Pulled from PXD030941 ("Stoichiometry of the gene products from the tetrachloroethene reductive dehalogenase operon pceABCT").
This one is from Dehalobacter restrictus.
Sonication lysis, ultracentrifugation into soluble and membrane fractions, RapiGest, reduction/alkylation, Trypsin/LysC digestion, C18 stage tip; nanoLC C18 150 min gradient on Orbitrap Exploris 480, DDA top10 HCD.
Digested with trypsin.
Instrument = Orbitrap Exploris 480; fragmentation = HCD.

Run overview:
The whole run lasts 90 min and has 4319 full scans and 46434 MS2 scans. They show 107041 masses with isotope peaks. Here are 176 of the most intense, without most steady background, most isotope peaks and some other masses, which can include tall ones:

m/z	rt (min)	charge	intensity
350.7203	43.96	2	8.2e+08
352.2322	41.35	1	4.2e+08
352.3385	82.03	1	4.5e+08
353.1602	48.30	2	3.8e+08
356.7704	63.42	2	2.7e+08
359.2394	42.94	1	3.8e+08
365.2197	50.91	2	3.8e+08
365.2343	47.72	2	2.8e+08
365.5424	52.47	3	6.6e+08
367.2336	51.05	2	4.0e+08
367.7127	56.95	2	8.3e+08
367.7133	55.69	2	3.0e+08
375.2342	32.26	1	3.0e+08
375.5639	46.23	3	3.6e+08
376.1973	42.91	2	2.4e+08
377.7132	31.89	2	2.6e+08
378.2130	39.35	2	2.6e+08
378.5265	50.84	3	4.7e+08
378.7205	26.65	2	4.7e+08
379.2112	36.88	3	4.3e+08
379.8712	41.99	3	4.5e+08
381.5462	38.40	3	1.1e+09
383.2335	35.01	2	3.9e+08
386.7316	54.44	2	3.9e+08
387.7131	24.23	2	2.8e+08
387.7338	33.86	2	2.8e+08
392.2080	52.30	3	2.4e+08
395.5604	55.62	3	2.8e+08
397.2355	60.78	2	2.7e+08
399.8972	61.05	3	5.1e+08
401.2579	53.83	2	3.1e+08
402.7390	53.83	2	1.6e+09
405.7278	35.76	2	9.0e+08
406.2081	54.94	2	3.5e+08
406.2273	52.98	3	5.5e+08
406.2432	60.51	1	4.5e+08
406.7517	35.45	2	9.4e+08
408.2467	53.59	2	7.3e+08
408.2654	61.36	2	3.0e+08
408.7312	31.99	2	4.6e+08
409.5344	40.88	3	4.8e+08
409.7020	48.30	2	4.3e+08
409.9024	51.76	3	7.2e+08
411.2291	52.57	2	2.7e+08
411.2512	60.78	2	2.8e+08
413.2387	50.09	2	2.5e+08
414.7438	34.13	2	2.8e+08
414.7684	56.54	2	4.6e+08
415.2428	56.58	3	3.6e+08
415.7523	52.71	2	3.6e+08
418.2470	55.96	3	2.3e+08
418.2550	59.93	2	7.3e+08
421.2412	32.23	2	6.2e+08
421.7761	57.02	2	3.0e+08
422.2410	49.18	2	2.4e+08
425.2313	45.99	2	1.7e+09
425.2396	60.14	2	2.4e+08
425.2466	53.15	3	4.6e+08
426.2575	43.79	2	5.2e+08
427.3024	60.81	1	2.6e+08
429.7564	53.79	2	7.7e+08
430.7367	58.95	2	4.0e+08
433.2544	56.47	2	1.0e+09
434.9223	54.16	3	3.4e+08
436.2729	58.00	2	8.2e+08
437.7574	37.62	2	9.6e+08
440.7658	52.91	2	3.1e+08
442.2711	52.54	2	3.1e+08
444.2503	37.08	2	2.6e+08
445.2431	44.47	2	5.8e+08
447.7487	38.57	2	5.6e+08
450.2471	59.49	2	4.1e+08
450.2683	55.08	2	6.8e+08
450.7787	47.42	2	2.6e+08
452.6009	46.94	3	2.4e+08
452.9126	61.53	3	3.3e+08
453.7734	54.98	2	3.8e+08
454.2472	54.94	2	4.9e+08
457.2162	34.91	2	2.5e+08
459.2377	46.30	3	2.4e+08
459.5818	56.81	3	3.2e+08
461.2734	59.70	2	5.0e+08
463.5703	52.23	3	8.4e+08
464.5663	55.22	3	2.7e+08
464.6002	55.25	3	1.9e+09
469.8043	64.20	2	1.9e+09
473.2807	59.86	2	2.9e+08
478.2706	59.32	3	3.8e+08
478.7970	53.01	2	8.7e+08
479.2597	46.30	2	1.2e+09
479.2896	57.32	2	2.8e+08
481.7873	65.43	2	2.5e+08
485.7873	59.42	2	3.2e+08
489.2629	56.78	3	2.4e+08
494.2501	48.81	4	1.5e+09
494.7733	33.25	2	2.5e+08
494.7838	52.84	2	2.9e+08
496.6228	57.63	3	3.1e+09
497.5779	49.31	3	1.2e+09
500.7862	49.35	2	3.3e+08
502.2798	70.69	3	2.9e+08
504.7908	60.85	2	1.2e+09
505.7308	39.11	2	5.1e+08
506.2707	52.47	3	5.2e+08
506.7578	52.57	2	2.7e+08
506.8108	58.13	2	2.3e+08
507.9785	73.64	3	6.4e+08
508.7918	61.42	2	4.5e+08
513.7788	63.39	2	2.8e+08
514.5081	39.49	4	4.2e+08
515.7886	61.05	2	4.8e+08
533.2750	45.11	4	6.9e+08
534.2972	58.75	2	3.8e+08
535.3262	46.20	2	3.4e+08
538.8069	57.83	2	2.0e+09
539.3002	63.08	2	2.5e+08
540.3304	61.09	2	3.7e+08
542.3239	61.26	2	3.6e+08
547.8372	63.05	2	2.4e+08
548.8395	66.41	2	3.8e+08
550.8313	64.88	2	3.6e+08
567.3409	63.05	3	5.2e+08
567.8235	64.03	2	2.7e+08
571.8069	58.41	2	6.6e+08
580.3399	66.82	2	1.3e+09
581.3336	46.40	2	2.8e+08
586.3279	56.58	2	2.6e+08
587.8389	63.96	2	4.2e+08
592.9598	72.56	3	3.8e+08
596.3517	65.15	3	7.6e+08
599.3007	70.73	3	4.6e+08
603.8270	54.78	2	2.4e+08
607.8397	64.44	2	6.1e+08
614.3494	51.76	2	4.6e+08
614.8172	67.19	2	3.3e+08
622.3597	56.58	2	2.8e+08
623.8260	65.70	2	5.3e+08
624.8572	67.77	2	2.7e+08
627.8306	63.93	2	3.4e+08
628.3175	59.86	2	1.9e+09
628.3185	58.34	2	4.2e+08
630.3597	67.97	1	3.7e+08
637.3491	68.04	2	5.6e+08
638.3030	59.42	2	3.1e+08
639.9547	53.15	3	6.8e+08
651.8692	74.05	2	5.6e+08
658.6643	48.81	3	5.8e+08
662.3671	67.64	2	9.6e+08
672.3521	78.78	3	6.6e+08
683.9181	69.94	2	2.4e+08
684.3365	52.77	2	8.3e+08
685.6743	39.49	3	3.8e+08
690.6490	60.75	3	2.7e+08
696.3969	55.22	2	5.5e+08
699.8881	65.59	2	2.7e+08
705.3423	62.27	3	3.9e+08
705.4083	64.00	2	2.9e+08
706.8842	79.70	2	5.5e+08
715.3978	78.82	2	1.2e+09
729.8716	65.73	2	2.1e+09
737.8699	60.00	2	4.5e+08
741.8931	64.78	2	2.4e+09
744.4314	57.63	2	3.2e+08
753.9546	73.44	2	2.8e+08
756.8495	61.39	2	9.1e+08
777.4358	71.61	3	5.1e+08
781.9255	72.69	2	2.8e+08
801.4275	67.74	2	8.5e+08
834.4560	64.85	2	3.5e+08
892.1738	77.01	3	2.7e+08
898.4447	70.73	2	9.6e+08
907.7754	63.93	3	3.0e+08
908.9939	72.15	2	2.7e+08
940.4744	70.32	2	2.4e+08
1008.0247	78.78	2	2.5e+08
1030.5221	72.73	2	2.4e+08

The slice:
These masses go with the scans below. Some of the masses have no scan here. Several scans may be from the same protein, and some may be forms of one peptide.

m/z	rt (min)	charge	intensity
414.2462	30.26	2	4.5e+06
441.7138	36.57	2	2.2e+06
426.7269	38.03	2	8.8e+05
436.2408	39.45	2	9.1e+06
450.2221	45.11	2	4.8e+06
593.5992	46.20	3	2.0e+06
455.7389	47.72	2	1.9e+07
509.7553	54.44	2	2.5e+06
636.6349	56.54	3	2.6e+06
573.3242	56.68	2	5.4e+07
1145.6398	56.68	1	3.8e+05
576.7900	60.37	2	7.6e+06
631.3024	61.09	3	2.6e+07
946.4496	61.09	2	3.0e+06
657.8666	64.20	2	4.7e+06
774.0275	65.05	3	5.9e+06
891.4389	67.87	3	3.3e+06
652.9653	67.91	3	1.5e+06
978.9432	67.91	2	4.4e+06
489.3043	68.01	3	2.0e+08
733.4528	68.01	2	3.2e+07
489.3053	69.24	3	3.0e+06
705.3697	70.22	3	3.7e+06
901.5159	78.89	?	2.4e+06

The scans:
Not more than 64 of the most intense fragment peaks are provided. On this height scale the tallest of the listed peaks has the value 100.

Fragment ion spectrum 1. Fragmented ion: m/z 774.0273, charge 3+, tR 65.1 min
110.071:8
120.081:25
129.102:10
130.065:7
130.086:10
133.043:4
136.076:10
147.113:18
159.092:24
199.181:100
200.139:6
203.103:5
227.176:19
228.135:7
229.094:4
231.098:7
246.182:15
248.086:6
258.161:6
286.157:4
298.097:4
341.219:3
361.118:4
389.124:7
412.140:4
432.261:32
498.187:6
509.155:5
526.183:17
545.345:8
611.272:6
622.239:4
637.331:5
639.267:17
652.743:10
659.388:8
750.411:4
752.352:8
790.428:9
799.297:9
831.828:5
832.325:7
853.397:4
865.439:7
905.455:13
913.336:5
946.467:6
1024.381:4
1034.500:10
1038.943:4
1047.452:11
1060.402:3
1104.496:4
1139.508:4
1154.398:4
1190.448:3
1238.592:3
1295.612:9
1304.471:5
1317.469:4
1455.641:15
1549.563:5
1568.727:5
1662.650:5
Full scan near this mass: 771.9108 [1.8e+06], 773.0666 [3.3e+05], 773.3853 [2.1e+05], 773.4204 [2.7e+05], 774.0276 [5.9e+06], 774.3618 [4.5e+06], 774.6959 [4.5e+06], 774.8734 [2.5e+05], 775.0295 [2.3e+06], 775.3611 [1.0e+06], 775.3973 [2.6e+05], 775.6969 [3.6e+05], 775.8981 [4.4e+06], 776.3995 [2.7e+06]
Peptide: LINNC[+57.0215]HIC[+57.0215]GGFEDMNIWVK (prob. 0.99)
Source protein: Putative beta-lysine N-acetyltransferase (ablB, A0A857DGP5)
Interpreted peaks:
110.071,imm(H)
120.081,imm(F)
129.102,y1-H2O
130.086,y1-NH3
133.043,imm(C(cam))
147.113,y1
159.092,imm(W)
199.181,a2
200.139,int(IN-CO)
227.176,b2
228.135,int(IN)
229.094,int(NN)
246.182,y2
258.161,int(WV-CO)
286.157,int(WV)
298.097,int(C[+57.0215]H)
341.219,b3
361.118,int(DMN)
389.124,int(NNC[+57.0215])
412.140,int(NC[+57.0215]H)
432.261,y3
526.183,int(NNC[+57.0215]H)
545.345,y4
659.388,y5
752.352,b6
790.428,y6
853.397,y14 2+
865.439,b7
905.455,y7
1034.500,y8
1038.943,y17-NH3 2+
1047.452,y17 2+
1139.508,b10
1238.592,y10
1295.612,y11
1455.641,y12
1568.727,y13

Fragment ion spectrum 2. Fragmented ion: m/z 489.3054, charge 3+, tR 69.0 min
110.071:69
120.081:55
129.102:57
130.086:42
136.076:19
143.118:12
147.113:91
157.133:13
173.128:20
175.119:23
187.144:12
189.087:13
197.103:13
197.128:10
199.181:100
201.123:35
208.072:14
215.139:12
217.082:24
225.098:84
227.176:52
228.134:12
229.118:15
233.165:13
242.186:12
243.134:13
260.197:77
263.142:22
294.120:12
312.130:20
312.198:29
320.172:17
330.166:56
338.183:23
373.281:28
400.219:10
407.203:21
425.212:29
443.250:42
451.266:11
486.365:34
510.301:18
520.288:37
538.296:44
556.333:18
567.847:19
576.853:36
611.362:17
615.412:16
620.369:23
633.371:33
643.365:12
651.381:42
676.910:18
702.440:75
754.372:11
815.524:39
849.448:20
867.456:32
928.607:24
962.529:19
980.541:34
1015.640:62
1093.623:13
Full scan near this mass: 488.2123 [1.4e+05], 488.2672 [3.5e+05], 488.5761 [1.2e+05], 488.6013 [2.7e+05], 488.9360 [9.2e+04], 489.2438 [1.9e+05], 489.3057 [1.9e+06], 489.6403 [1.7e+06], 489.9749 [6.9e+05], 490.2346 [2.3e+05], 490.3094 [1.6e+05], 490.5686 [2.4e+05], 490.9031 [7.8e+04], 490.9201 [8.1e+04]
Peptide: ILSHSLLSELIIK (prob. 0.99)
Source protein: Putative beta-lysine N-acetyltransferase (ablB, A0A857DGP5)
Interpreted peaks:
110.071,imm(H)
129.102,y1-H2O
130.086,y1-NH3
147.113,y1
173.128,int(LS-CO)
187.144,y3 2+
189.087,int(SE-CO)
197.103,int(SH-CO)
199.181,a2
201.123,int(LS)
215.139,int(EL-CO)
217.082,int(SE)
225.098,int(SH)
227.176,b2
242.186,y2-H2O
243.134,int(EL)
260.197,y2
294.120,int(SHS-H2O)
312.130,int(SHS)
320.172,int(LSH-H2O)
330.166,int(LSE)
338.183,int(LSH)
373.281,y3
425.212,int(LSHS)
443.250,int(LLSE)
451.266,b4
486.365,y4
510.301,a5
520.288,b5-H2O
538.296,b5
567.847,y10-H2O 2+
576.853,y10 2+
611.362,y11-H2O 2+
615.412,y5
620.369,y11 2+
633.371,b6-H2O
651.381,b6
676.910,y12 2+
702.440,y6
815.524,y7
928.607,y8
962.529,b9-H2O
980.541,b9
1015.640,y9
1093.623,b10

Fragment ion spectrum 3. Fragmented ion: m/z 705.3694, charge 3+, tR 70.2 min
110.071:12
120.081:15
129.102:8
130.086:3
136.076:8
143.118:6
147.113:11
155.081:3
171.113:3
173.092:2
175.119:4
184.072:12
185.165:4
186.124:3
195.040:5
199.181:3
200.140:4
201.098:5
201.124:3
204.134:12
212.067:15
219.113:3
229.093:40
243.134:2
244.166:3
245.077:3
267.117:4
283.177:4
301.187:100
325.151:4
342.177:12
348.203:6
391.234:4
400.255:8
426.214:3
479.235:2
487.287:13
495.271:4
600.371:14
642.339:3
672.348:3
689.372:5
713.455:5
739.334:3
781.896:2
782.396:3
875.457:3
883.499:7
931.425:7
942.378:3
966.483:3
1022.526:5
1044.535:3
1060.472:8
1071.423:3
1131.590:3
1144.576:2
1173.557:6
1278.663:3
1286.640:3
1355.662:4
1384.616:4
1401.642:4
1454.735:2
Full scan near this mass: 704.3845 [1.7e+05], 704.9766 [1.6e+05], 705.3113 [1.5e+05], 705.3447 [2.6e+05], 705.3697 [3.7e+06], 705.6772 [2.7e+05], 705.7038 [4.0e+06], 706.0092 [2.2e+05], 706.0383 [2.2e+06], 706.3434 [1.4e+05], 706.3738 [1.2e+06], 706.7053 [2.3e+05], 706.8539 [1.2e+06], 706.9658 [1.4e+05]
Peptide: NNLPLHFFSSDELLSVPGK (prob. 0.99)
Source protein: Cobalamin biosynthesis protein CbiG (GQ588_14610, A0A857DMY9)
Interpreted peaks:
110.071,imm(H)
120.081,imm(F)
129.102,y1-H2O
130.086,y1-NH3
147.113,y1
155.081,int(PG)
186.124,y2-H2O
201.098,a2
201.124,int(LS)
204.134,y2
212.067,b2-NH3
229.093,b2
243.134,int(EL)
245.077,int(DE)
283.177,y3-H2O
301.187,y3
325.151,b3-NH3
342.177,b3
348.203,int(PLH)
400.255,y4
487.287,y5
495.271,int(PLHF)
600.371,y6
642.339,int(PLHFF)
672.348,b6-NH3
689.372,b6
713.455,y7
781.896,y14 2+
782.396,y14 2+ M+1
966.483,b8-NH3
1131.590,y11
1278.663,y12
1384.616,b12-NH3
1401.642,b12

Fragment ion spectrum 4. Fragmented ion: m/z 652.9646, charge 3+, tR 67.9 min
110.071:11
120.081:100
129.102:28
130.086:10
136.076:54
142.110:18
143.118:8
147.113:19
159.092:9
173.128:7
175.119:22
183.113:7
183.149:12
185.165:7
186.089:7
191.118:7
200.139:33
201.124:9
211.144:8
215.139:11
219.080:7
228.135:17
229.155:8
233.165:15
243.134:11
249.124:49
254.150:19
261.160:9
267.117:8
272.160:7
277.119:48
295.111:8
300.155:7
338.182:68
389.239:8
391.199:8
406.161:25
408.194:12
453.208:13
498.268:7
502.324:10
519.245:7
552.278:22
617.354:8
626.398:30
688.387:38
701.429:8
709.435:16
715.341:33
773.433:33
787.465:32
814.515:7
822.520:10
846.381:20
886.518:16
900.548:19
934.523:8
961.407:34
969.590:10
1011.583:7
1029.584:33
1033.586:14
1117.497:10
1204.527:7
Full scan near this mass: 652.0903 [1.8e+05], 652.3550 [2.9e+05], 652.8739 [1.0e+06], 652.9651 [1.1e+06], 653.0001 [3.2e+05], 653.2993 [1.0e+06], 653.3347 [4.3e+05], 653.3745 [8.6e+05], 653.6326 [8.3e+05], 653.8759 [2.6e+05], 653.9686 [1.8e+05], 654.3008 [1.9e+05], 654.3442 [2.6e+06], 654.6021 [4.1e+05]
Peptide: NLYTNFSGVDMYVDYR (prob. 0.99)
Source protein: Putative beta-lysine N-acetyltransferase (ablB, A0A857DGP5)
Interpreted peaks:
120.081,imm(F)
136.076,imm(Y)
175.119,y1
200.139,a2
228.135,b2
338.182,y2
391.199,b3
453.208,y3
552.278,y4
715.341,y5
846.381,y6
961.407,y7
1117.497,y9
1204.527,y10
Probably co-isolated: FEELVADLIEK, charge 2, m/z 653.35; its peaks: y1 147.113, b2 277.119, y3 389.239, b3 406.161, y4 502.324, b4 519.245, y5 617.354, y6 688.387, y9 1029.584

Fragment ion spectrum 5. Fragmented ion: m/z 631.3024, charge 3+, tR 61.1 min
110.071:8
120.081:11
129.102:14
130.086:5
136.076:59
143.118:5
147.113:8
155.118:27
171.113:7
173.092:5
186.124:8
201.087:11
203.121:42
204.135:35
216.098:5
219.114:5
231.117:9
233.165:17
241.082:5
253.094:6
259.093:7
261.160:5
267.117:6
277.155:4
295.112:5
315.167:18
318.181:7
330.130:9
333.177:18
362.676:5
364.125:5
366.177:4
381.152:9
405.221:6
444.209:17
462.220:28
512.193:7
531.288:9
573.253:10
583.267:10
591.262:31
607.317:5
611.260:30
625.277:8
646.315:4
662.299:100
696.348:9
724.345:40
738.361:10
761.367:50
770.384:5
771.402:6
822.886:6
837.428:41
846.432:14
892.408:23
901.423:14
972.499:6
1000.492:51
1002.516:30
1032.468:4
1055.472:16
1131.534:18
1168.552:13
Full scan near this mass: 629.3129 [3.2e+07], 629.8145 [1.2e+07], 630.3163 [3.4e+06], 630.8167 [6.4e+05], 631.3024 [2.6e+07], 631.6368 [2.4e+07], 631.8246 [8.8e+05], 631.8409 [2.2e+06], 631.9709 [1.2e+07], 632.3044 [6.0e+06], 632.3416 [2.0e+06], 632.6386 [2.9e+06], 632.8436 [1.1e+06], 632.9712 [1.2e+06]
Peptide: VMQDHILYMVAEEEGK (prob. 0.99)
Source protein: Putative beta-lysine N-acetyltransferase (ablB, A0A857DGP5)
Interpreted peaks:
110.071,imm(H)
129.102,y1-H2O
130.086,y1-NH3
136.076,imm(Y)
143.118,int(VA-CO)
147.113,y1
171.113,int(VA)
173.092,int(AE-CO)
186.124,y2-H2O
201.087,int(AE)
203.121,a2
204.135,y2
231.117,b2
241.082,int(EE-H2O)
253.094,int(DH)
259.093,int(EE)
267.117,int(YM-CO)
277.155,int(LY)
295.112,int(YM)
315.167,y3-H2O
330.130,int(AEE)
333.177,y3
362.676,b6 2+
366.177,int(DHI)
381.152,int(QDH)
444.209,y4-H2O
462.220,y4
512.193,int(MQDH)
573.253,y5-H2O
583.267,a5
591.262,y5
611.260,b5
662.299,y6
696.348,a6
724.345,b6
761.367,y7
822.886,y14-NH3 2+
837.428,b7
892.408,y8
972.499,a8
1000.492,b8
1055.472,y9
1131.534,b9
1168.552,y10

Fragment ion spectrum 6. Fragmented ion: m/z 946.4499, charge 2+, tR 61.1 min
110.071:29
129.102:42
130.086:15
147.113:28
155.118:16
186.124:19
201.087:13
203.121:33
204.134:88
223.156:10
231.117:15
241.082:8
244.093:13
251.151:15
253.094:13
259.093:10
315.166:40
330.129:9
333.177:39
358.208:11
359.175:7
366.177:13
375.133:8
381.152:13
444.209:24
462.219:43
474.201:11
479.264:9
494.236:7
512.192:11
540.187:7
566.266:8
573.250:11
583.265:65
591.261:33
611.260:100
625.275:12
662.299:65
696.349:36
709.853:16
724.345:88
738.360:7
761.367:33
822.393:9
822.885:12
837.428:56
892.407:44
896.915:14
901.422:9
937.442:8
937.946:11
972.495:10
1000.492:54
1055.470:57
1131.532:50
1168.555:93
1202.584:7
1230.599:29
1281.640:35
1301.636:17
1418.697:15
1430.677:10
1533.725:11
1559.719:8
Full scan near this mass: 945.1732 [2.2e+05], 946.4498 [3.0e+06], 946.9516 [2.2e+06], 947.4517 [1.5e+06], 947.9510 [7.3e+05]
The same neutral mass as scan 5, in a different charge state and at about the same time. The peaks in common include scan 5's y3, y4, y5, y6, y7, y8, y9 and y10.
Peptide: VMQDHILYMVAEEEGK (prob. 0.99)
Source protein: Putative beta-lysine N-acetyltransferase (ablB, A0A857DGP5)
Interpreted peaks:
110.071,imm(H)
129.102,y1-H2O
130.086,y1-NH3
147.113,y1
186.124,y2-H2O
201.087,int(AE)
203.121,a2
204.134,y2
223.156,int(HI-CO)
231.117,b2
241.082,int(EE-H2O)
244.093,int(QD)
251.151,int(HI)
253.094,int(DH)
259.093,int(EE)
315.166,y3-H2O
330.129,int(AEE)
333.177,y3
359.175,b3
366.177,int(DHI)
375.133,int(MQD)
381.152,int(QDH)
444.209,y4-H2O
462.219,y4
474.201,b4
479.264,int(DHIL)
494.236,int(QDHI)
512.192,int(MQDH)
566.266,b9 2+
573.250,y5-H2O
583.265,a5
591.261,y5
611.260,b5
662.299,y6
696.349,a6
709.853,y12 2+
724.345,b6
761.367,y7
822.393,y14-H2O 2+
822.885,y14-NH3 2+
837.428,b7
892.407,y8
896.915,y15 2+
937.442,parent-H2O 2+
937.946,parent-H2O 2+ M+1
972.495,a8
1000.492,b8
1055.470,y9
1131.532,b9
1168.555,y10
1230.599,b10
1281.640,y11
1301.636,b11
1418.697,y12
1430.677,b12
1533.725,y13
1559.719,b13

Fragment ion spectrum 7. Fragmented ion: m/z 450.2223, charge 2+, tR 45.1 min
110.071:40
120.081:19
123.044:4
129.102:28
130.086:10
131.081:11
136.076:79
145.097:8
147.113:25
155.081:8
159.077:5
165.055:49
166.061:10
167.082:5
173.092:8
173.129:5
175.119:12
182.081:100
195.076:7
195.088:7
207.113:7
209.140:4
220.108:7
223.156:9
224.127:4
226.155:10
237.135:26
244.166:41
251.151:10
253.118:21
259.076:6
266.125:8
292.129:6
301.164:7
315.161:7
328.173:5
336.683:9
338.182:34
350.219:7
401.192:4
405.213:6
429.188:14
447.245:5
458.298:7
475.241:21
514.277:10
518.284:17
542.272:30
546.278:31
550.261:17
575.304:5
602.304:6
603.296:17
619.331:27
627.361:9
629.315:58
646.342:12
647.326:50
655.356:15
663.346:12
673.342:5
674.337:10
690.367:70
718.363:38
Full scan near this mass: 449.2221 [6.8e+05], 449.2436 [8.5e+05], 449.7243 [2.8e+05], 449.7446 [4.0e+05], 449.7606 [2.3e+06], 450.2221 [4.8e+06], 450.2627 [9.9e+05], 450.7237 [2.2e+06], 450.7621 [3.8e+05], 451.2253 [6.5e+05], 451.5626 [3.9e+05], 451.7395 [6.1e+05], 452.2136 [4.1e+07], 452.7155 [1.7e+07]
Peptide: RNGFATAY (prob. 0.98)
Source protein: Putative beta-lysine N-acetyltransferase (ablB, A0A857DGP5)
Interpreted peaks:
120.081,imm(F)
136.076,imm(Y)
182.081,y1
253.118,y2
315.161,b6-H2O 2+
328.173,b3
447.245,a4
475.241,b4
518.284,a5
546.278,b5
619.331,a6
629.315,b6-H2O
647.326,b6
690.367,a7
718.363,b7

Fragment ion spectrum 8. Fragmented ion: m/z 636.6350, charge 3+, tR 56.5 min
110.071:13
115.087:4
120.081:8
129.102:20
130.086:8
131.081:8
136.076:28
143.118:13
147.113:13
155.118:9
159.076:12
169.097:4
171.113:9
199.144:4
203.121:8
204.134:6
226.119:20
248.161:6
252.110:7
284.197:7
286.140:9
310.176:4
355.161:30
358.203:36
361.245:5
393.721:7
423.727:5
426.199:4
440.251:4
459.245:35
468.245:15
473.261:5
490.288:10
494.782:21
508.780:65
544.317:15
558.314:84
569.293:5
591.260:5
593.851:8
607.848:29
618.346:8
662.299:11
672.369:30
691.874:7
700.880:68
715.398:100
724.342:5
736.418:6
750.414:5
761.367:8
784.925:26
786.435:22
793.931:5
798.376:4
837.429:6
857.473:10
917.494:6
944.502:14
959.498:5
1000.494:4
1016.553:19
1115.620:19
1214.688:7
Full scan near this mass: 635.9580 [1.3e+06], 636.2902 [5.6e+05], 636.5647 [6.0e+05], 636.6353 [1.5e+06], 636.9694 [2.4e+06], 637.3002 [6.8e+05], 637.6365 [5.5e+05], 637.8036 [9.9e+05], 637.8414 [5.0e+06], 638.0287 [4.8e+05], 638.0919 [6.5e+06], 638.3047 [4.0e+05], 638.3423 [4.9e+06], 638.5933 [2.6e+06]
Compared with scan 5, this peptide measures about 16.00 Da heavier. The peaks in common include scan 5's b6, b7, b8, y1, y2, y5, y6 and y7.
Peptide: VMQDHILYM[+15.9949]VAEEEGK (prob. 0.90)
Source protein: Putative beta-lysine N-acetyltransferase (ablB, A0A857DGP5)
Interpreted peaks:
110.071,imm(H)
129.102,y1-H2O
130.086,y1-NH3
136.076,imm(Y)
147.113,y1
203.121,a2
204.134,y2
591.260,y5
662.299,y6
724.342,b6
761.367,y7
837.429,b7
1000.494,b8

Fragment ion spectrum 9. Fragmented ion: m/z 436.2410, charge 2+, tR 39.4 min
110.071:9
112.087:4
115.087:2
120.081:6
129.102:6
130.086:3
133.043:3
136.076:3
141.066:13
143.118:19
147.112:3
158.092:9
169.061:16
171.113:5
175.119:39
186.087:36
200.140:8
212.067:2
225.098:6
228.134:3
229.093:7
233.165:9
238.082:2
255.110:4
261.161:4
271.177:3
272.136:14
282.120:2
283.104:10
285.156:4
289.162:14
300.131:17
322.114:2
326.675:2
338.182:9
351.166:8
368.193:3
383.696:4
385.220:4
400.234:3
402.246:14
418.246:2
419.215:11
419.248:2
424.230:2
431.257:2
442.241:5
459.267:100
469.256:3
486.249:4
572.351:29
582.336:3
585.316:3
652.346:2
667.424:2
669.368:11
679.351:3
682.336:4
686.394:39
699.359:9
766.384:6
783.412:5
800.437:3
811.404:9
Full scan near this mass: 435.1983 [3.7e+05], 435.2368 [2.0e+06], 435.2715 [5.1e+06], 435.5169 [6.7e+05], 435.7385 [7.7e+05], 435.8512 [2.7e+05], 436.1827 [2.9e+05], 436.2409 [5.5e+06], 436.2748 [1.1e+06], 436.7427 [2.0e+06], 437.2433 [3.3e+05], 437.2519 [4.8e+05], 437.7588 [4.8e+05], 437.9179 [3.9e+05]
Peptide: ANNLGINR (prob. 0.99)
Source protein: Putative beta-lysine N-acetyltransferase (ablB, A0A857DGP5)
Interpreted peaks:
112.087,imm(R-NH3)
143.118,int(LG-CO)
158.092,a2
169.061,b2-NH3
171.113,int(LG)
175.119,y1
186.087,b2
200.140,int(NL-CO)
228.134,int(NL)
229.093,int(NN)
272.136,a3
282.120,b3-H2O
283.104,b3-NH3
285.156,int(NLG)
289.162,y2
300.131,b3
385.220,y3-NH3
402.246,y3
442.241,y4-NH3
459.267,y4
572.351,y5
669.368,y6-NH3
679.351,b7-H2O
686.394,y6
783.412,y7-NH3
800.437,y7

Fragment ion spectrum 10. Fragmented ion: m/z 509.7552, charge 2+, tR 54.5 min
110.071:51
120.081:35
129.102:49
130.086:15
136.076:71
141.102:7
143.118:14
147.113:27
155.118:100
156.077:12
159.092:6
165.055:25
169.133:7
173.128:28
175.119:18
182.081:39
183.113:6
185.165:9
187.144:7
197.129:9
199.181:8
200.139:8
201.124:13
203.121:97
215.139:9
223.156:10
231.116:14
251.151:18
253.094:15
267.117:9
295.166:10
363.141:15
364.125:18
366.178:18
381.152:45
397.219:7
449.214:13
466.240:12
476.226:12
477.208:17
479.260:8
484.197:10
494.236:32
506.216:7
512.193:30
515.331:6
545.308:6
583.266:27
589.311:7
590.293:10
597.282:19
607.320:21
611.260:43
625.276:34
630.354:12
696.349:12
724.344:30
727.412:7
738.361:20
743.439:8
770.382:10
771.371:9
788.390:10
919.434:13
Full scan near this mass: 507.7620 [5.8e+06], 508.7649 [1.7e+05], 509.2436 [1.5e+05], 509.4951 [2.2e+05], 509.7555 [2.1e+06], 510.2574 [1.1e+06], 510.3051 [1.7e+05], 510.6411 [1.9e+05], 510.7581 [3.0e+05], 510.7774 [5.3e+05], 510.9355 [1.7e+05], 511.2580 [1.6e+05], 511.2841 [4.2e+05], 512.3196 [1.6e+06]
Relative to scan 6, this peptide measures about 873.39 Da lighter. Shared peaks include scan 6's b2, b5 and b6. Shifted by that mass: that scan's y9 to 182.081 (y1 here), y10 to 295.166 (y2 here), y12 to 545.308 (y4 here).
Peptide: VMQDHILY (prob. 0.99)
Source protein: Putative beta-lysine N-acetyltransferase (ablB, A0A857DGP5)
Interpreted peaks:
110.071,imm(H)
136.076,imm(Y)
182.081,y1
203.121,a2
231.116,b2
295.166,y2
366.178,int(DHI)
381.152,int(QDH)
479.260,int(DHIL)
494.236,int(QDHI)
512.193,int(MQDH)
545.308,y4
583.266,a5
611.260,b5
696.349,a6
724.344,b6
770.382,y6-H2O
771.371,y6-NH3
788.390,y6
919.434,y7

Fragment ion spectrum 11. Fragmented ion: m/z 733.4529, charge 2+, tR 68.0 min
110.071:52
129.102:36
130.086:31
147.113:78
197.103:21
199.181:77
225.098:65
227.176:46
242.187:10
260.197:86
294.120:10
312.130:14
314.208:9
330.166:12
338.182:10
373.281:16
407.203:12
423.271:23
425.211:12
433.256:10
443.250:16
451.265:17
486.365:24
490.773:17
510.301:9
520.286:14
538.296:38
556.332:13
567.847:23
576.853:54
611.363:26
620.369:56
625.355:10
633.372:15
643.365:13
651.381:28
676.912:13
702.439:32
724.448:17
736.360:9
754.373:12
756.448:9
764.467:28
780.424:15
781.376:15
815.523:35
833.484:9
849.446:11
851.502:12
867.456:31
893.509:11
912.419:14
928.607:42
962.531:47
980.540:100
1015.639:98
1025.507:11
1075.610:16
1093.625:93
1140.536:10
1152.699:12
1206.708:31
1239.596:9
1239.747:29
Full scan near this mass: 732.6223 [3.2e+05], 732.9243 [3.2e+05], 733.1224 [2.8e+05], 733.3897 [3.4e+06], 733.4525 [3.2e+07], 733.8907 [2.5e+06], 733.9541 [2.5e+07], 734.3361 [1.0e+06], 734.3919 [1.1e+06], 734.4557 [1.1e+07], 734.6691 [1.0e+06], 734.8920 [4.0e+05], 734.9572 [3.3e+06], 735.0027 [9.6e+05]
The same neutral mass as scan 2, in a different charge state. Recurring here: scan 2's y4, y6, y7, y8, y9, y10 2+, y11 2+ and y12 2+.
Peptide: ILSHSLLSELIIK (prob. 0.99)
Source protein: Putative beta-lysine N-acetyltransferase (ablB, A0A857DGP5)
Interpreted peaks:
110.071,imm(H)
129.102,y1-H2O
130.086,y1-NH3
147.113,y1
197.103,int(SH-CO)
199.181,a2
225.098,int(SH)
227.176,b2
242.187,y2-H2O
260.197,y2
294.120,int(SHS-H2O)
312.130,int(SHS)
314.208,b3
330.166,int(LSE)
338.182,int(LSH)
373.281,y3
423.271,a4
433.256,b4-H2O
443.250,int(LLSE)
451.265,b4
486.365,y4
490.773,b9 2+
510.301,a5
520.286,b5-H2O
538.296,b5
567.847,y10-H2O 2+
576.853,y10 2+
611.363,y11-H2O 2+
620.369,y11 2+
633.372,b6-H2O
651.381,b6
676.912,y12 2+
702.439,y6
724.448,parent-H2O 2+
764.467,b7
815.523,y7
833.484,b8-H2O
851.502,b8
928.607,y8
962.531,b9-H2O
980.540,b9
1015.639,y9
1075.610,b10-H2O
1093.625,b10
1152.699,y10
1206.708,b11
Probably co-isolated: LIVDLMYEGGISR, charge 2, m/z 733.39; its peaks: y8 912.419, y9 1025.507, y10 1140.536, y11 1239.596

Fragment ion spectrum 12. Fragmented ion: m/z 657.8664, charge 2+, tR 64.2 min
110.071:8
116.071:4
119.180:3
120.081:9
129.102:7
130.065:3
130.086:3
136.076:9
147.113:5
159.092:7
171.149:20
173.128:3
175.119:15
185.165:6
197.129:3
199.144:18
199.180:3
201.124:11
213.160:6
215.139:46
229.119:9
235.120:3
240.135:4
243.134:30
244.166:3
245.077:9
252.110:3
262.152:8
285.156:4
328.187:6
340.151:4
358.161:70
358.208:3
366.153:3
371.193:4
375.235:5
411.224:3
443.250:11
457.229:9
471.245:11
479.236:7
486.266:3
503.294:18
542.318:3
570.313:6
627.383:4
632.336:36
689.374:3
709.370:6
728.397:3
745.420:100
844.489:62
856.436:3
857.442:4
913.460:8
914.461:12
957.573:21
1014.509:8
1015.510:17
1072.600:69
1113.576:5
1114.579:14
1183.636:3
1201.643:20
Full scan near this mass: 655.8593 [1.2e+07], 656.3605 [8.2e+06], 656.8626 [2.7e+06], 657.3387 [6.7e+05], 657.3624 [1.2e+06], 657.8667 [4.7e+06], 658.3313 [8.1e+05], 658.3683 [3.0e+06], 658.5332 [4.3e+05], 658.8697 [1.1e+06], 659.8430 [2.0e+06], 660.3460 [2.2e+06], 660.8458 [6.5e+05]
Peptide: IEDLVLEQLSR (prob. 0.99)
Source protein: Cobalamin biosynthesis protein CbiG (GQ588_14610, A0A857DMY9)
Interpreted peaks:
173.128,int(LS-CO)
175.119,y1
185.165,int(LV-CO)
201.124,int(LS)
213.160,int(LV)
215.139,a2
229.119,int(DL)
243.134,b2
245.077,int(ED)
262.152,y2
328.187,int(DLV)
340.151,b3-H2O
358.161,b3
358.208,y3-NH3
371.193,int(LEQ)
375.235,y3
443.250,a4
457.229,int(EDLV)
471.245,b4
486.266,y4-NH3
503.294,y4
542.318,a5
570.313,b5
632.336,y5
728.397,y6-NH3
745.420,y6
844.489,y7
957.573,y8
1072.600,y9
1183.636,y10-H2O
1201.643,y10

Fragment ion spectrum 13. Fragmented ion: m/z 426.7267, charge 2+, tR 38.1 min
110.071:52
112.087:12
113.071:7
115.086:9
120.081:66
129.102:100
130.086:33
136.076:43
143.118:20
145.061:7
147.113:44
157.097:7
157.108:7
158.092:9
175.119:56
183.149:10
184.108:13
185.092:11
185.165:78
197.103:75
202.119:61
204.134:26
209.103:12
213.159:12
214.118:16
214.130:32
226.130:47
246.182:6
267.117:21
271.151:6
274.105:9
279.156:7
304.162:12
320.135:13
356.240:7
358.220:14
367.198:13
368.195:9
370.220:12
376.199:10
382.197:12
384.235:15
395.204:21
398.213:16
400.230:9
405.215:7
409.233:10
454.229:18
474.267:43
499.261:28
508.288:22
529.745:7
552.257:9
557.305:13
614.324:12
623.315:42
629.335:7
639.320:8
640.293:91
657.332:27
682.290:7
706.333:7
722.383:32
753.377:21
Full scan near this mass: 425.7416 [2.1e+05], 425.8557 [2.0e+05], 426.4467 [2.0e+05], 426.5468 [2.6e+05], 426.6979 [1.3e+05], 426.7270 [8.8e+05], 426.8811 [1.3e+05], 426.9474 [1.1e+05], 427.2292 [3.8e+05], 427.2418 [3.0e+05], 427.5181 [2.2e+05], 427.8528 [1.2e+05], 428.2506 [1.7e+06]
Peptide: VIGESYGK (prob. 0.99)
Source protein: AraC family transcriptional regulator (GQ588_04065, A0A857DGX9)
Interpreted peaks:
129.102,y1-H2O
130.086,y1-NH3
136.076,imm(Y)
147.113,y1
185.165,a2
204.134,y2
213.159,b2
274.105,int(GES)
367.198,y3
454.229,y4
640.293,y6
706.333,b7
753.377,y7

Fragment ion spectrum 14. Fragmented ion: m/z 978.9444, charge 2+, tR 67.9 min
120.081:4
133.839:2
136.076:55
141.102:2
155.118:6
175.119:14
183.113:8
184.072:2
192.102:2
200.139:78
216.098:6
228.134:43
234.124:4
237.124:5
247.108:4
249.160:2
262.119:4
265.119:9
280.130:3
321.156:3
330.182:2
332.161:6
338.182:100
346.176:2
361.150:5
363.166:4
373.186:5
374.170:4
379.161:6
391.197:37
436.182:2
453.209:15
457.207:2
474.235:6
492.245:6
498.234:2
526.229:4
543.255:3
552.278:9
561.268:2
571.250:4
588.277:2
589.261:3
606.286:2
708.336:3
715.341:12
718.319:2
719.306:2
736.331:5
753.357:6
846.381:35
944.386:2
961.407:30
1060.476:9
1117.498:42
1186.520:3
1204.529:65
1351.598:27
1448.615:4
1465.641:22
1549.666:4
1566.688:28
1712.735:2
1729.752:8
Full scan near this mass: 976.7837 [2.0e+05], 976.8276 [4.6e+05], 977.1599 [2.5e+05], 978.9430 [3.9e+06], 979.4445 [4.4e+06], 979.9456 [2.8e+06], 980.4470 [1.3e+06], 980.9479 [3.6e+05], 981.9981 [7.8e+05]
Same neutral mass as scan 4, at another charge and at about the same time. Shared peaks include that scan's y2, y3, y4, y5, y6, y7, y9 and y10.
Peptide: NLYTNFSGVDMYVDYR (prob. 0.99)
Source protein: Putative beta-lysine N-acetyltransferase (ablB, A0A857DGP5)
Interpreted peaks:
120.081,imm(F)
136.076,imm(Y)
175.119,y1
200.139,a2
216.098,int(TN)
228.134,b2
234.124,int(NF-CO)
237.124,int(YT-CO)
247.108,int(YT-H2O)
262.119,int(NF)
265.119,int(YT)
321.156,y2-NH3
338.182,y2
361.150,int(YTN-H2O)
363.166,int(TNF)
373.186,b3-H2O
374.170,b3-NH3
379.161,int(YTN)
391.197,b3
436.182,y3-NH3
453.209,y3
474.235,b4-H2O
492.245,b4
526.229,int(YTNF)
552.278,y4
588.277,b5-H2O
589.261,b5-NH3
606.286,b5
715.341,y5
736.331,b6-NH3
753.357,b6
846.381,y6
944.386,y7-NH3
961.407,y7
1060.476,y8
1117.498,y9
1186.520,y10-H2O
1204.529,y10
1351.598,y11
1448.615,y12-NH3
1465.641,y12
1549.666,y13-NH3
1566.688,y13
1712.735,y14-NH3
1729.752,y14

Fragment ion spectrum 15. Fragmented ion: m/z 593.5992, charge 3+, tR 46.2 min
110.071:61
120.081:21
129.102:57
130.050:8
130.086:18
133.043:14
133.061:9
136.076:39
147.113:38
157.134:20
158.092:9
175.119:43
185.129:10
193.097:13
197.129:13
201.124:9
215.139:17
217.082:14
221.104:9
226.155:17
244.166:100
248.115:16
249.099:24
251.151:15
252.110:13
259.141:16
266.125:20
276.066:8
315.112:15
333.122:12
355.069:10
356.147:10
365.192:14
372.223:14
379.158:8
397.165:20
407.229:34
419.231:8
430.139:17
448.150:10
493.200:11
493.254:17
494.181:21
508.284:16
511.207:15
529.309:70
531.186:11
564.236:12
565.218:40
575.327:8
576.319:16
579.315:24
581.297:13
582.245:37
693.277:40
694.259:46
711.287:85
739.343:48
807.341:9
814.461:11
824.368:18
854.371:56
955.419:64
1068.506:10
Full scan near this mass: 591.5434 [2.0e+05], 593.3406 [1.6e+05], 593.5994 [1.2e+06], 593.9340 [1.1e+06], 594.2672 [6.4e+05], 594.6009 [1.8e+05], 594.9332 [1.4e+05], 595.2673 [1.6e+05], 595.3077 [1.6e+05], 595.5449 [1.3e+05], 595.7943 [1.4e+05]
Peptide: QHMNAEITDC[+57.0215]ATYPK (prob. 0.99)
Source protein: Putative beta-lysine N-acetyltransferase (ablB, A0A857DGP5)
Interpreted peaks:
110.071,imm(H)
129.102,y1-H2O
130.086,y1-NH3
133.043,imm(C(cam))
136.076,imm(Y)
147.113,y1
197.129,int(IT-H2O)
215.139,int(IT)
217.082,int(TD)
226.155,y2-H2O
244.166,y2
248.115,b2-H2O
249.099,b2-NH3
266.125,b2
276.066,int(DC[+57.0215])
315.112,int(C[+57.0215]AT-H2O)
333.122,int(C[+57.0215]AT)
356.147,b6 2+
379.158,b3-H2O
397.165,b3
407.229,y3
448.150,int(TDC[+57.0215]A)
493.200,b4-H2O
494.181,b4-NH3
511.207,b4
564.236,b5-H2O
565.218,b5-NH3
579.315,y5
582.245,b5
693.277,b6-H2O
694.259,b6-NH3
711.287,b6
739.343,y6
807.341,b7-NH3
824.368,b7
854.371,y7
955.419,y8
1068.506,y9

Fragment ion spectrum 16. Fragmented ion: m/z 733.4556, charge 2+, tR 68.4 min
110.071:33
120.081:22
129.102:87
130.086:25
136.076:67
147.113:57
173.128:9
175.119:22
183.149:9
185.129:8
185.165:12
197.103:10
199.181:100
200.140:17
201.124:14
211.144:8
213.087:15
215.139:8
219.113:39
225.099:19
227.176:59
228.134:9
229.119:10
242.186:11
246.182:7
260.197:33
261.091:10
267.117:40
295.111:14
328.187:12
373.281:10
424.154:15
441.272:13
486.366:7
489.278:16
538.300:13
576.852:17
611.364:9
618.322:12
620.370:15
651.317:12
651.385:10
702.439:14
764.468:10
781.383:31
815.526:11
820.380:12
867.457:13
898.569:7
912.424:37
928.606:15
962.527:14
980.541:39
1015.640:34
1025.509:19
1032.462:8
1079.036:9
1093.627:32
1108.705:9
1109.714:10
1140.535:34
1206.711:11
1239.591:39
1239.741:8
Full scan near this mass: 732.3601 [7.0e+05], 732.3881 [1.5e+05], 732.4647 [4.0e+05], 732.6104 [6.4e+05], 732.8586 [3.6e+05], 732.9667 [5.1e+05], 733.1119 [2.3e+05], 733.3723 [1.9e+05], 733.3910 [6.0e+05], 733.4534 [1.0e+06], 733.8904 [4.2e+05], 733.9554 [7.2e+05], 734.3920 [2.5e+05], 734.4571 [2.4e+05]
Same neutral mass as scan 2, at another charge. Shared peaks include that scan's y3, y4, y6, y7, y8, y9, y10 2+ and y11 2+.
Peptide: ILSHSLLSELIIK (prob. 0.99)
Source protein: Putative beta-lysine N-acetyltransferase (ablB, A0A857DGP5)
Interpreted peaks:
110.071,imm(H)
129.102,y1-H2O
130.086,y1-NH3
147.113,y1
173.128,int(LS-CO)
197.103,int(SH-CO)
199.181,a2
201.124,int(LS)
225.099,int(SH)
227.176,b2
242.186,y2-H2O
260.197,y2
373.281,y3
486.366,y4
538.300,b5
576.852,y10 2+
611.364,y11-H2O 2+
620.370,y11 2+
651.385,b6
702.439,y6
764.468,b7
815.526,y7
928.606,y8
962.527,b9-H2O
980.541,b9
1015.640,y9
1093.627,b10
1206.711,b11
1239.741,y11
Probably co-isolated: LIVDLMYEGGISR, charge 2, m/z 733.39; its peaks: y1 175.119, b4 441.272, y5 489.278, y6 618.322, y7 781.383, y8 912.424, y9 1025.509, y10 1140.535

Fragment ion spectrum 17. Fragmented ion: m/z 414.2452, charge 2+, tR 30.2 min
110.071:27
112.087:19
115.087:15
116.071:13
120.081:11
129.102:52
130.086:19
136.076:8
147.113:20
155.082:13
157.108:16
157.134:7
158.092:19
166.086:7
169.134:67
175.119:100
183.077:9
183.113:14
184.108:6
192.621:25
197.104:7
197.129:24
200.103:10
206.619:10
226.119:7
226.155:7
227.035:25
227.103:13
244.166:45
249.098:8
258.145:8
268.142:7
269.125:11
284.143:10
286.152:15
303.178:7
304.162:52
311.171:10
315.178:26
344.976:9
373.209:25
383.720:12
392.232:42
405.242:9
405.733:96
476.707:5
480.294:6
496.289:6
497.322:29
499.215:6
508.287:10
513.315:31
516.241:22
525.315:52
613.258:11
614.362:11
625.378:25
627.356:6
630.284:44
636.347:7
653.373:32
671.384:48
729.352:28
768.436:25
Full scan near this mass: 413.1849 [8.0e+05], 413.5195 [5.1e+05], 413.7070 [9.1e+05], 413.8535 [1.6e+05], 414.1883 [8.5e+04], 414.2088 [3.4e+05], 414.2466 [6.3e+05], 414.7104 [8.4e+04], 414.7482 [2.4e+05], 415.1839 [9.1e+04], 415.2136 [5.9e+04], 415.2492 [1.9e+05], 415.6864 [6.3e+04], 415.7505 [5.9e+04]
Peptide: RGTPLQR (prob. 0.99)
Source protein: Cobalamin biosynthesis protein CbiG (GQ588_14610, A0A857DMY9)
Interpreted peaks:
112.087,imm(R-NH3)
157.108,y1-H2O
158.092,y1-NH3
175.119,y1
197.104,b2-NH3
206.619,b4 2+
286.152,y2-NH3
303.178,y2
315.178,b3
405.242,parent-H2O 2+
405.733,parent-NH3 2+
496.289,y4-NH3
497.322,a5
508.287,b5-NH3
513.315,y4
525.315,b5
614.362,y5
625.378,a6
636.347,b6-NH3
653.373,b6
671.384,y6

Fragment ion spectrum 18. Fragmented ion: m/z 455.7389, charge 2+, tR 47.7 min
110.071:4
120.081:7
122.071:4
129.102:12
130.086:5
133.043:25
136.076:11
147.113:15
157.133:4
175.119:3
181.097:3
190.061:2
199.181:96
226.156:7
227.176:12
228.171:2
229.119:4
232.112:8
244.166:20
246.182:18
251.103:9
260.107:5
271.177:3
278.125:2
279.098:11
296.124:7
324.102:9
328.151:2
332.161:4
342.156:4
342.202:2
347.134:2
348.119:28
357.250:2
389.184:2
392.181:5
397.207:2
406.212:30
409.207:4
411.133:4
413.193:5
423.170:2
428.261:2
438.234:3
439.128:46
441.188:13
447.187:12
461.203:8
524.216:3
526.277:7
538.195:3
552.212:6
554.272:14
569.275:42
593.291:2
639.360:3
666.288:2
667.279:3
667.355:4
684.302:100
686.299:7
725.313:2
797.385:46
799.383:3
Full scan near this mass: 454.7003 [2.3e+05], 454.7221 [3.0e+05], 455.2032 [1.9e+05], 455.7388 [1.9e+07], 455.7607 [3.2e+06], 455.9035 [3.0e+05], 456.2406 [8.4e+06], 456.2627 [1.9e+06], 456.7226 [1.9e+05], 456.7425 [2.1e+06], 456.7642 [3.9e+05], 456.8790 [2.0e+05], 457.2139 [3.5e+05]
Peptide: IIDYC[+57.0215]VK (prob. 0.98)
Source protein: Putative beta-lysine N-acetyltransferase (ablB, A0A857DGP5)
Interpreted peaks:
129.102,y1-H2O
130.086,y1-NH3
133.043,imm(C(cam))
136.076,imm(Y)
147.113,y1
199.181,a2
227.176,b2
228.171,y2-H2O
229.119,int(ID)
232.112,int(C[+57.0215]V-CO)
246.182,y2
251.103,int(DY-CO)
260.107,int(C[+57.0215]V)
279.098,int(DY)
324.102,int(YC[+57.0215])
342.202,b3
389.184,y3-NH3
392.181,int(IDY)
406.212,y3
423.170,int(YC[+57.0215]V)
439.128,int(DYC[+57.0215])
538.195,int(DYC[+57.0215]V)
552.212,int(IDYC[+57.0215])
569.275,y4
666.288,y5-H2O
667.279,y5-NH3
684.302,y5
797.385,y6

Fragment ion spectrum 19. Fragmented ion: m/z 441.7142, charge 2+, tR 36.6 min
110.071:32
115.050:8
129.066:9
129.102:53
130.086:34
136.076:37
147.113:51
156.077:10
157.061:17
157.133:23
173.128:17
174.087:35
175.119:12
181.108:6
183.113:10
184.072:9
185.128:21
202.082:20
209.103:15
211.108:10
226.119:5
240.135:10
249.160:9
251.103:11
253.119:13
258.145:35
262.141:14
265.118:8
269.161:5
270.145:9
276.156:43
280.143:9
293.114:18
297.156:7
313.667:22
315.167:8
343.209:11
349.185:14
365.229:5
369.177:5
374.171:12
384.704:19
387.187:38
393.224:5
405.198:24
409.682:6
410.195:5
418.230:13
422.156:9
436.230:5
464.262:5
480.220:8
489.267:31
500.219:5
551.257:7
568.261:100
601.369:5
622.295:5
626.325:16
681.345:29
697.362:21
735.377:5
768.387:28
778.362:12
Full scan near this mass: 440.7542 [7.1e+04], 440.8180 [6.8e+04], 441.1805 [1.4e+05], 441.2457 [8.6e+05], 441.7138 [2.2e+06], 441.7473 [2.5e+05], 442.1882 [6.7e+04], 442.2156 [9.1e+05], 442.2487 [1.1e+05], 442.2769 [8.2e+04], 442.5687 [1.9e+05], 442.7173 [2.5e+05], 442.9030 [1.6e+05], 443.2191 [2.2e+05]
Peptide: NSLYEEK (prob. 0.99)
Source protein: Putative beta-lysine N-acetyltransferase (ablB, A0A857DGP5)
Interpreted peaks:
129.102,y1-H2O
130.086,y1-NH3
136.076,imm(Y)
147.113,y1
174.087,a2
184.072,b2-H2O
202.082,b2
258.145,y2-H2O
265.118,int(YE-CO)
276.156,y2
293.114,int(YE)
297.156,b3-H2O
315.167,b3
387.187,y3-H2O
405.198,y3
422.156,int(YEE)
568.261,y4
681.345,y5

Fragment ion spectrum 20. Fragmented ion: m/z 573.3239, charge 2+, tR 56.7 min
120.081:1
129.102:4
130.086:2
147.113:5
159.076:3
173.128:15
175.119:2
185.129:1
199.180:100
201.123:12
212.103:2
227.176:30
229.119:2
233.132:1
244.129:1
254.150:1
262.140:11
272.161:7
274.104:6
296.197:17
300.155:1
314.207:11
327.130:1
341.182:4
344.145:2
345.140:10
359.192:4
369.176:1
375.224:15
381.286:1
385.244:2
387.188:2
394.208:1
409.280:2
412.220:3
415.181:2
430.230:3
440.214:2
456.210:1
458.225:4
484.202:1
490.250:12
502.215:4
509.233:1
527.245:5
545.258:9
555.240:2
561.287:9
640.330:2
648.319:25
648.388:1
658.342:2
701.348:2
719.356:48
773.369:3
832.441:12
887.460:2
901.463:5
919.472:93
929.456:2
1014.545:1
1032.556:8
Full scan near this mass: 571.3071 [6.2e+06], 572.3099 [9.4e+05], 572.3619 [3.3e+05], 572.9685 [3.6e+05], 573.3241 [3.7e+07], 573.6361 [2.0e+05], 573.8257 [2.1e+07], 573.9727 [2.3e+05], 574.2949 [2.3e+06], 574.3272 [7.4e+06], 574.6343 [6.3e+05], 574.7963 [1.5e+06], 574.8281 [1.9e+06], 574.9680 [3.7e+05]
Peptide: IISIASADLDK (prob. 0.99)
Source protein: Putative beta-lysine N-acetyltransferase (ablB, A0A857DGP5)
Interpreted peaks:
129.102,y1-H2O
130.086,y1-NH3
147.113,y1
159.076,int(AS)
173.128,int(IS-CO)
185.129,int(IA)
199.180,a2
201.123,int(IS)
227.176,b2
229.119,int(DL)
244.129,y2-H2O
254.150,int(SIA-H2O)
262.140,y2
272.161,int(SIA)
274.104,int(SAD)
296.197,b3-H2O
300.155,int(ADL)
314.207,b3
344.145,int(DLD)
345.140,int(ASAD)
359.192,int(SIAS)
375.224,y3
385.244,int(ISIA)
387.188,int(SADL)
409.280,b4-H2O
415.181,int(ADLD)
490.250,y4
561.287,y5
648.319,y6
701.348,y7-H2O
719.356,y7
832.441,y8
901.463,y9-H2O
919.472,y9
1014.545,y10-H2O
1032.556,y10

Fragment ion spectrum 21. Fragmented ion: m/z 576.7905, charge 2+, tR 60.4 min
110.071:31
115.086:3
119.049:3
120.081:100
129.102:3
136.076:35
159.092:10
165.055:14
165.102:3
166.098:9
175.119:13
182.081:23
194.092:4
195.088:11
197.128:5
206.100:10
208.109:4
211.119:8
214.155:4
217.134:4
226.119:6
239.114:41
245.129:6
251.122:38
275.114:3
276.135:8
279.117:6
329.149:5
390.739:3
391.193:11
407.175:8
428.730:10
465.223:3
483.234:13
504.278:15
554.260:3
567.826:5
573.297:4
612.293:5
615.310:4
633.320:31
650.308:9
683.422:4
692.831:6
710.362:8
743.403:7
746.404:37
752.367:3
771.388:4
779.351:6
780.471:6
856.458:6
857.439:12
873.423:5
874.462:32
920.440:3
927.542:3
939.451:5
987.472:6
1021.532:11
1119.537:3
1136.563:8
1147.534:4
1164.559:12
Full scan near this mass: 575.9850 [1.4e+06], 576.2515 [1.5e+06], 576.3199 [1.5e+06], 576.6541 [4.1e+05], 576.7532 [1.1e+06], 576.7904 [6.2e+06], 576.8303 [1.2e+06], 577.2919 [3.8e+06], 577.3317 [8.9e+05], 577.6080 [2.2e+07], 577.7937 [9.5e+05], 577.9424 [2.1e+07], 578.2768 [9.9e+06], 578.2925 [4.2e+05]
Peptide: MFQIELSER (prob. 0.99)
Source protein: AraC family transcriptional regulator (GQ588_04065, A0A857DGX9)
Interpreted peaks:
120.081,imm(F)
175.119,y1
251.122,a2
276.135,int(FQ)
279.117,b2
391.193,y3
407.175,b3
428.730,y7-H2O 2+
504.278,y4
615.310,y5-H2O
633.320,y5
746.404,y6
856.458,y7-H2O
857.439,y7-NH3
874.462,y7
1021.532,y8

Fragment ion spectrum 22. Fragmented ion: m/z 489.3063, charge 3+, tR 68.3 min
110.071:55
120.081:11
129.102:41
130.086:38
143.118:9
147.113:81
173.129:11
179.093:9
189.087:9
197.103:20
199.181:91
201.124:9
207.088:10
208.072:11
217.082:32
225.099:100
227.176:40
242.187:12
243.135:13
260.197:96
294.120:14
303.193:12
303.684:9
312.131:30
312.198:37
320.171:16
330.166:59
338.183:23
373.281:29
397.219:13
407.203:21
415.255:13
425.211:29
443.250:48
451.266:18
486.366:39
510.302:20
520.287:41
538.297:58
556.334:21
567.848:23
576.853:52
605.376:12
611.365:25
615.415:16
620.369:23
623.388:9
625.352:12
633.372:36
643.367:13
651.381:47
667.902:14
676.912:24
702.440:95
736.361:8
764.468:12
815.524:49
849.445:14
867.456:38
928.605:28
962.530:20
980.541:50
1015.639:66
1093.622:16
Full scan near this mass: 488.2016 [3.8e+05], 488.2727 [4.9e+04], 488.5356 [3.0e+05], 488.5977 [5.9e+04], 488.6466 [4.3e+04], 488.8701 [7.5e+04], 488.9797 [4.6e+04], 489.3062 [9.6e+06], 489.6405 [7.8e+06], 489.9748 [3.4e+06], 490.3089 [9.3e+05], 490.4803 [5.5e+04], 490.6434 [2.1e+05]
Same neutral mass as scan 16, in a different charge state and at about the same time. Recurring here: that scan's y3, y4, y6, y7, y8, y9, y10 2+ and y11 2+.
Peptide: ILSHSLLSELIIK (prob. 0.99)
Source protein: Putative beta-lysine N-acetyltransferase (ablB, A0A857DGP5)
Interpreted peaks:
110.071,imm(H)
129.102,y1-H2O
130.086,y1-NH3
147.113,y1
173.129,int(LS-CO)
189.087,int(SE-CO)
197.103,int(SH-CO)
199.181,a2
201.124,int(LS)
207.088,int(SH-H2O)
217.082,int(SE)
225.099,int(SH)
227.176,b2
242.187,y2-H2O
243.135,int(EL)
260.197,y2
294.120,int(SHS-H2O)
312.131,int(SHS)
320.171,int(LSH-H2O)
330.166,int(LSE)
338.183,int(LSH)
373.281,y3
425.211,int(LSHS)
443.250,int(LLSE)
451.266,b4
486.366,y4
510.302,a5
520.287,b5-H2O
538.297,b5
567.848,y10-H2O 2+
576.853,y10 2+
611.365,y11-H2O 2+
620.369,y11 2+
623.388,a6
633.372,b6-H2O
651.381,b6
667.902,y12-H2O 2+
676.912,y12 2+
702.440,y6
764.468,b7
815.524,y7
928.605,y8
962.530,b9-H2O
980.541,b9
1015.639,y9
1093.622,b10

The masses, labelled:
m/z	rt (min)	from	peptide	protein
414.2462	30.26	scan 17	RGTPLQR	Cobalamin biosynthesis protein CbiG (A0A857DMY9)
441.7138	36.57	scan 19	NSLYEEK	ablB
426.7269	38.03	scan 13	VIGESYGK	AraC family transcriptional regulator (A0A857DGX9)
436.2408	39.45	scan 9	ANNLGINR	ablB
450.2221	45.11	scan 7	RNGFATAY	ablB
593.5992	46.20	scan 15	QHMNAEITDC[+57.0215]ATYPK	ablB
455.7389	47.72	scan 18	IIDYC[+57.0215]VK	ablB
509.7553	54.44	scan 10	VMQDHILY	ablB
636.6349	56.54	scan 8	VMQDHILYM[+15.9949]VAEEEGK	ablB
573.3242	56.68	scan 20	IISIASADLDK	ablB
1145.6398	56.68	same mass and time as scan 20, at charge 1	IISIASADLDK	ablB
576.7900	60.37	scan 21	MFQIELSER	AraC family transcriptional regulator (A0A857DGX9)
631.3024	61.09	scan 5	VMQDHILYMVAEEEGK	ablB
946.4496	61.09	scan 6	VMQDHILYMVAEEEGK	ablB
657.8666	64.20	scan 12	IEDLVLEQLSR	Cobalamin biosynthesis protein CbiG (A0A857DMY9)
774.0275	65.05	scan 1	LINNC[+57.0215]HIC[+57.0215]GGFEDMNIWVK	ablB
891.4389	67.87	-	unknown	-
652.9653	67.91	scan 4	NLYTNFSGVDMYVDYR	ablB
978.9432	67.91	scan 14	NLYTNFSGVDMYVDYR	ablB
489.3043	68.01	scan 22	ILSHSLLSELIIK	ablB
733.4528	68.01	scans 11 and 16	ILSHSLLSELIIK	ablB
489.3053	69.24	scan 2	ILSHSLLSELIIK	ablB
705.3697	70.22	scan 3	NNLPLHFFSSDELLSVPGK	Cobalamin biosynthesis protein CbiG (A0A857DMY9)
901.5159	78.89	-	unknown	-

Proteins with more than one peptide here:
- Scans 1, 2, 4, 5, 6, 7, 8, 9, 10, 11, 14, 15, 16, 18, 19, 20 and 22: 11 peptides of Putative beta-lysine N-acetyltransferase (ablB, A0A857DGP5). These scans cover residues 10-25, 31-43, 102-108, 112-118, 168-209, 229-236, 241-248 and 261-279 of its 282 residues.
- Scans 3, 12 and 17: 3 peptides of Cobalamin biosynthesis protein CbiG (GQ588_14610, A0A857DMY9). These scans cover residues 232-249 and 279-297 of its 352 residues.
- Scans 13 and 21: 2 peptides of AraC family transcriptional regulator (GQ588_04065, A0A857DGX9). These scans cover residues 1-9 and 29-36 of its 153 residues.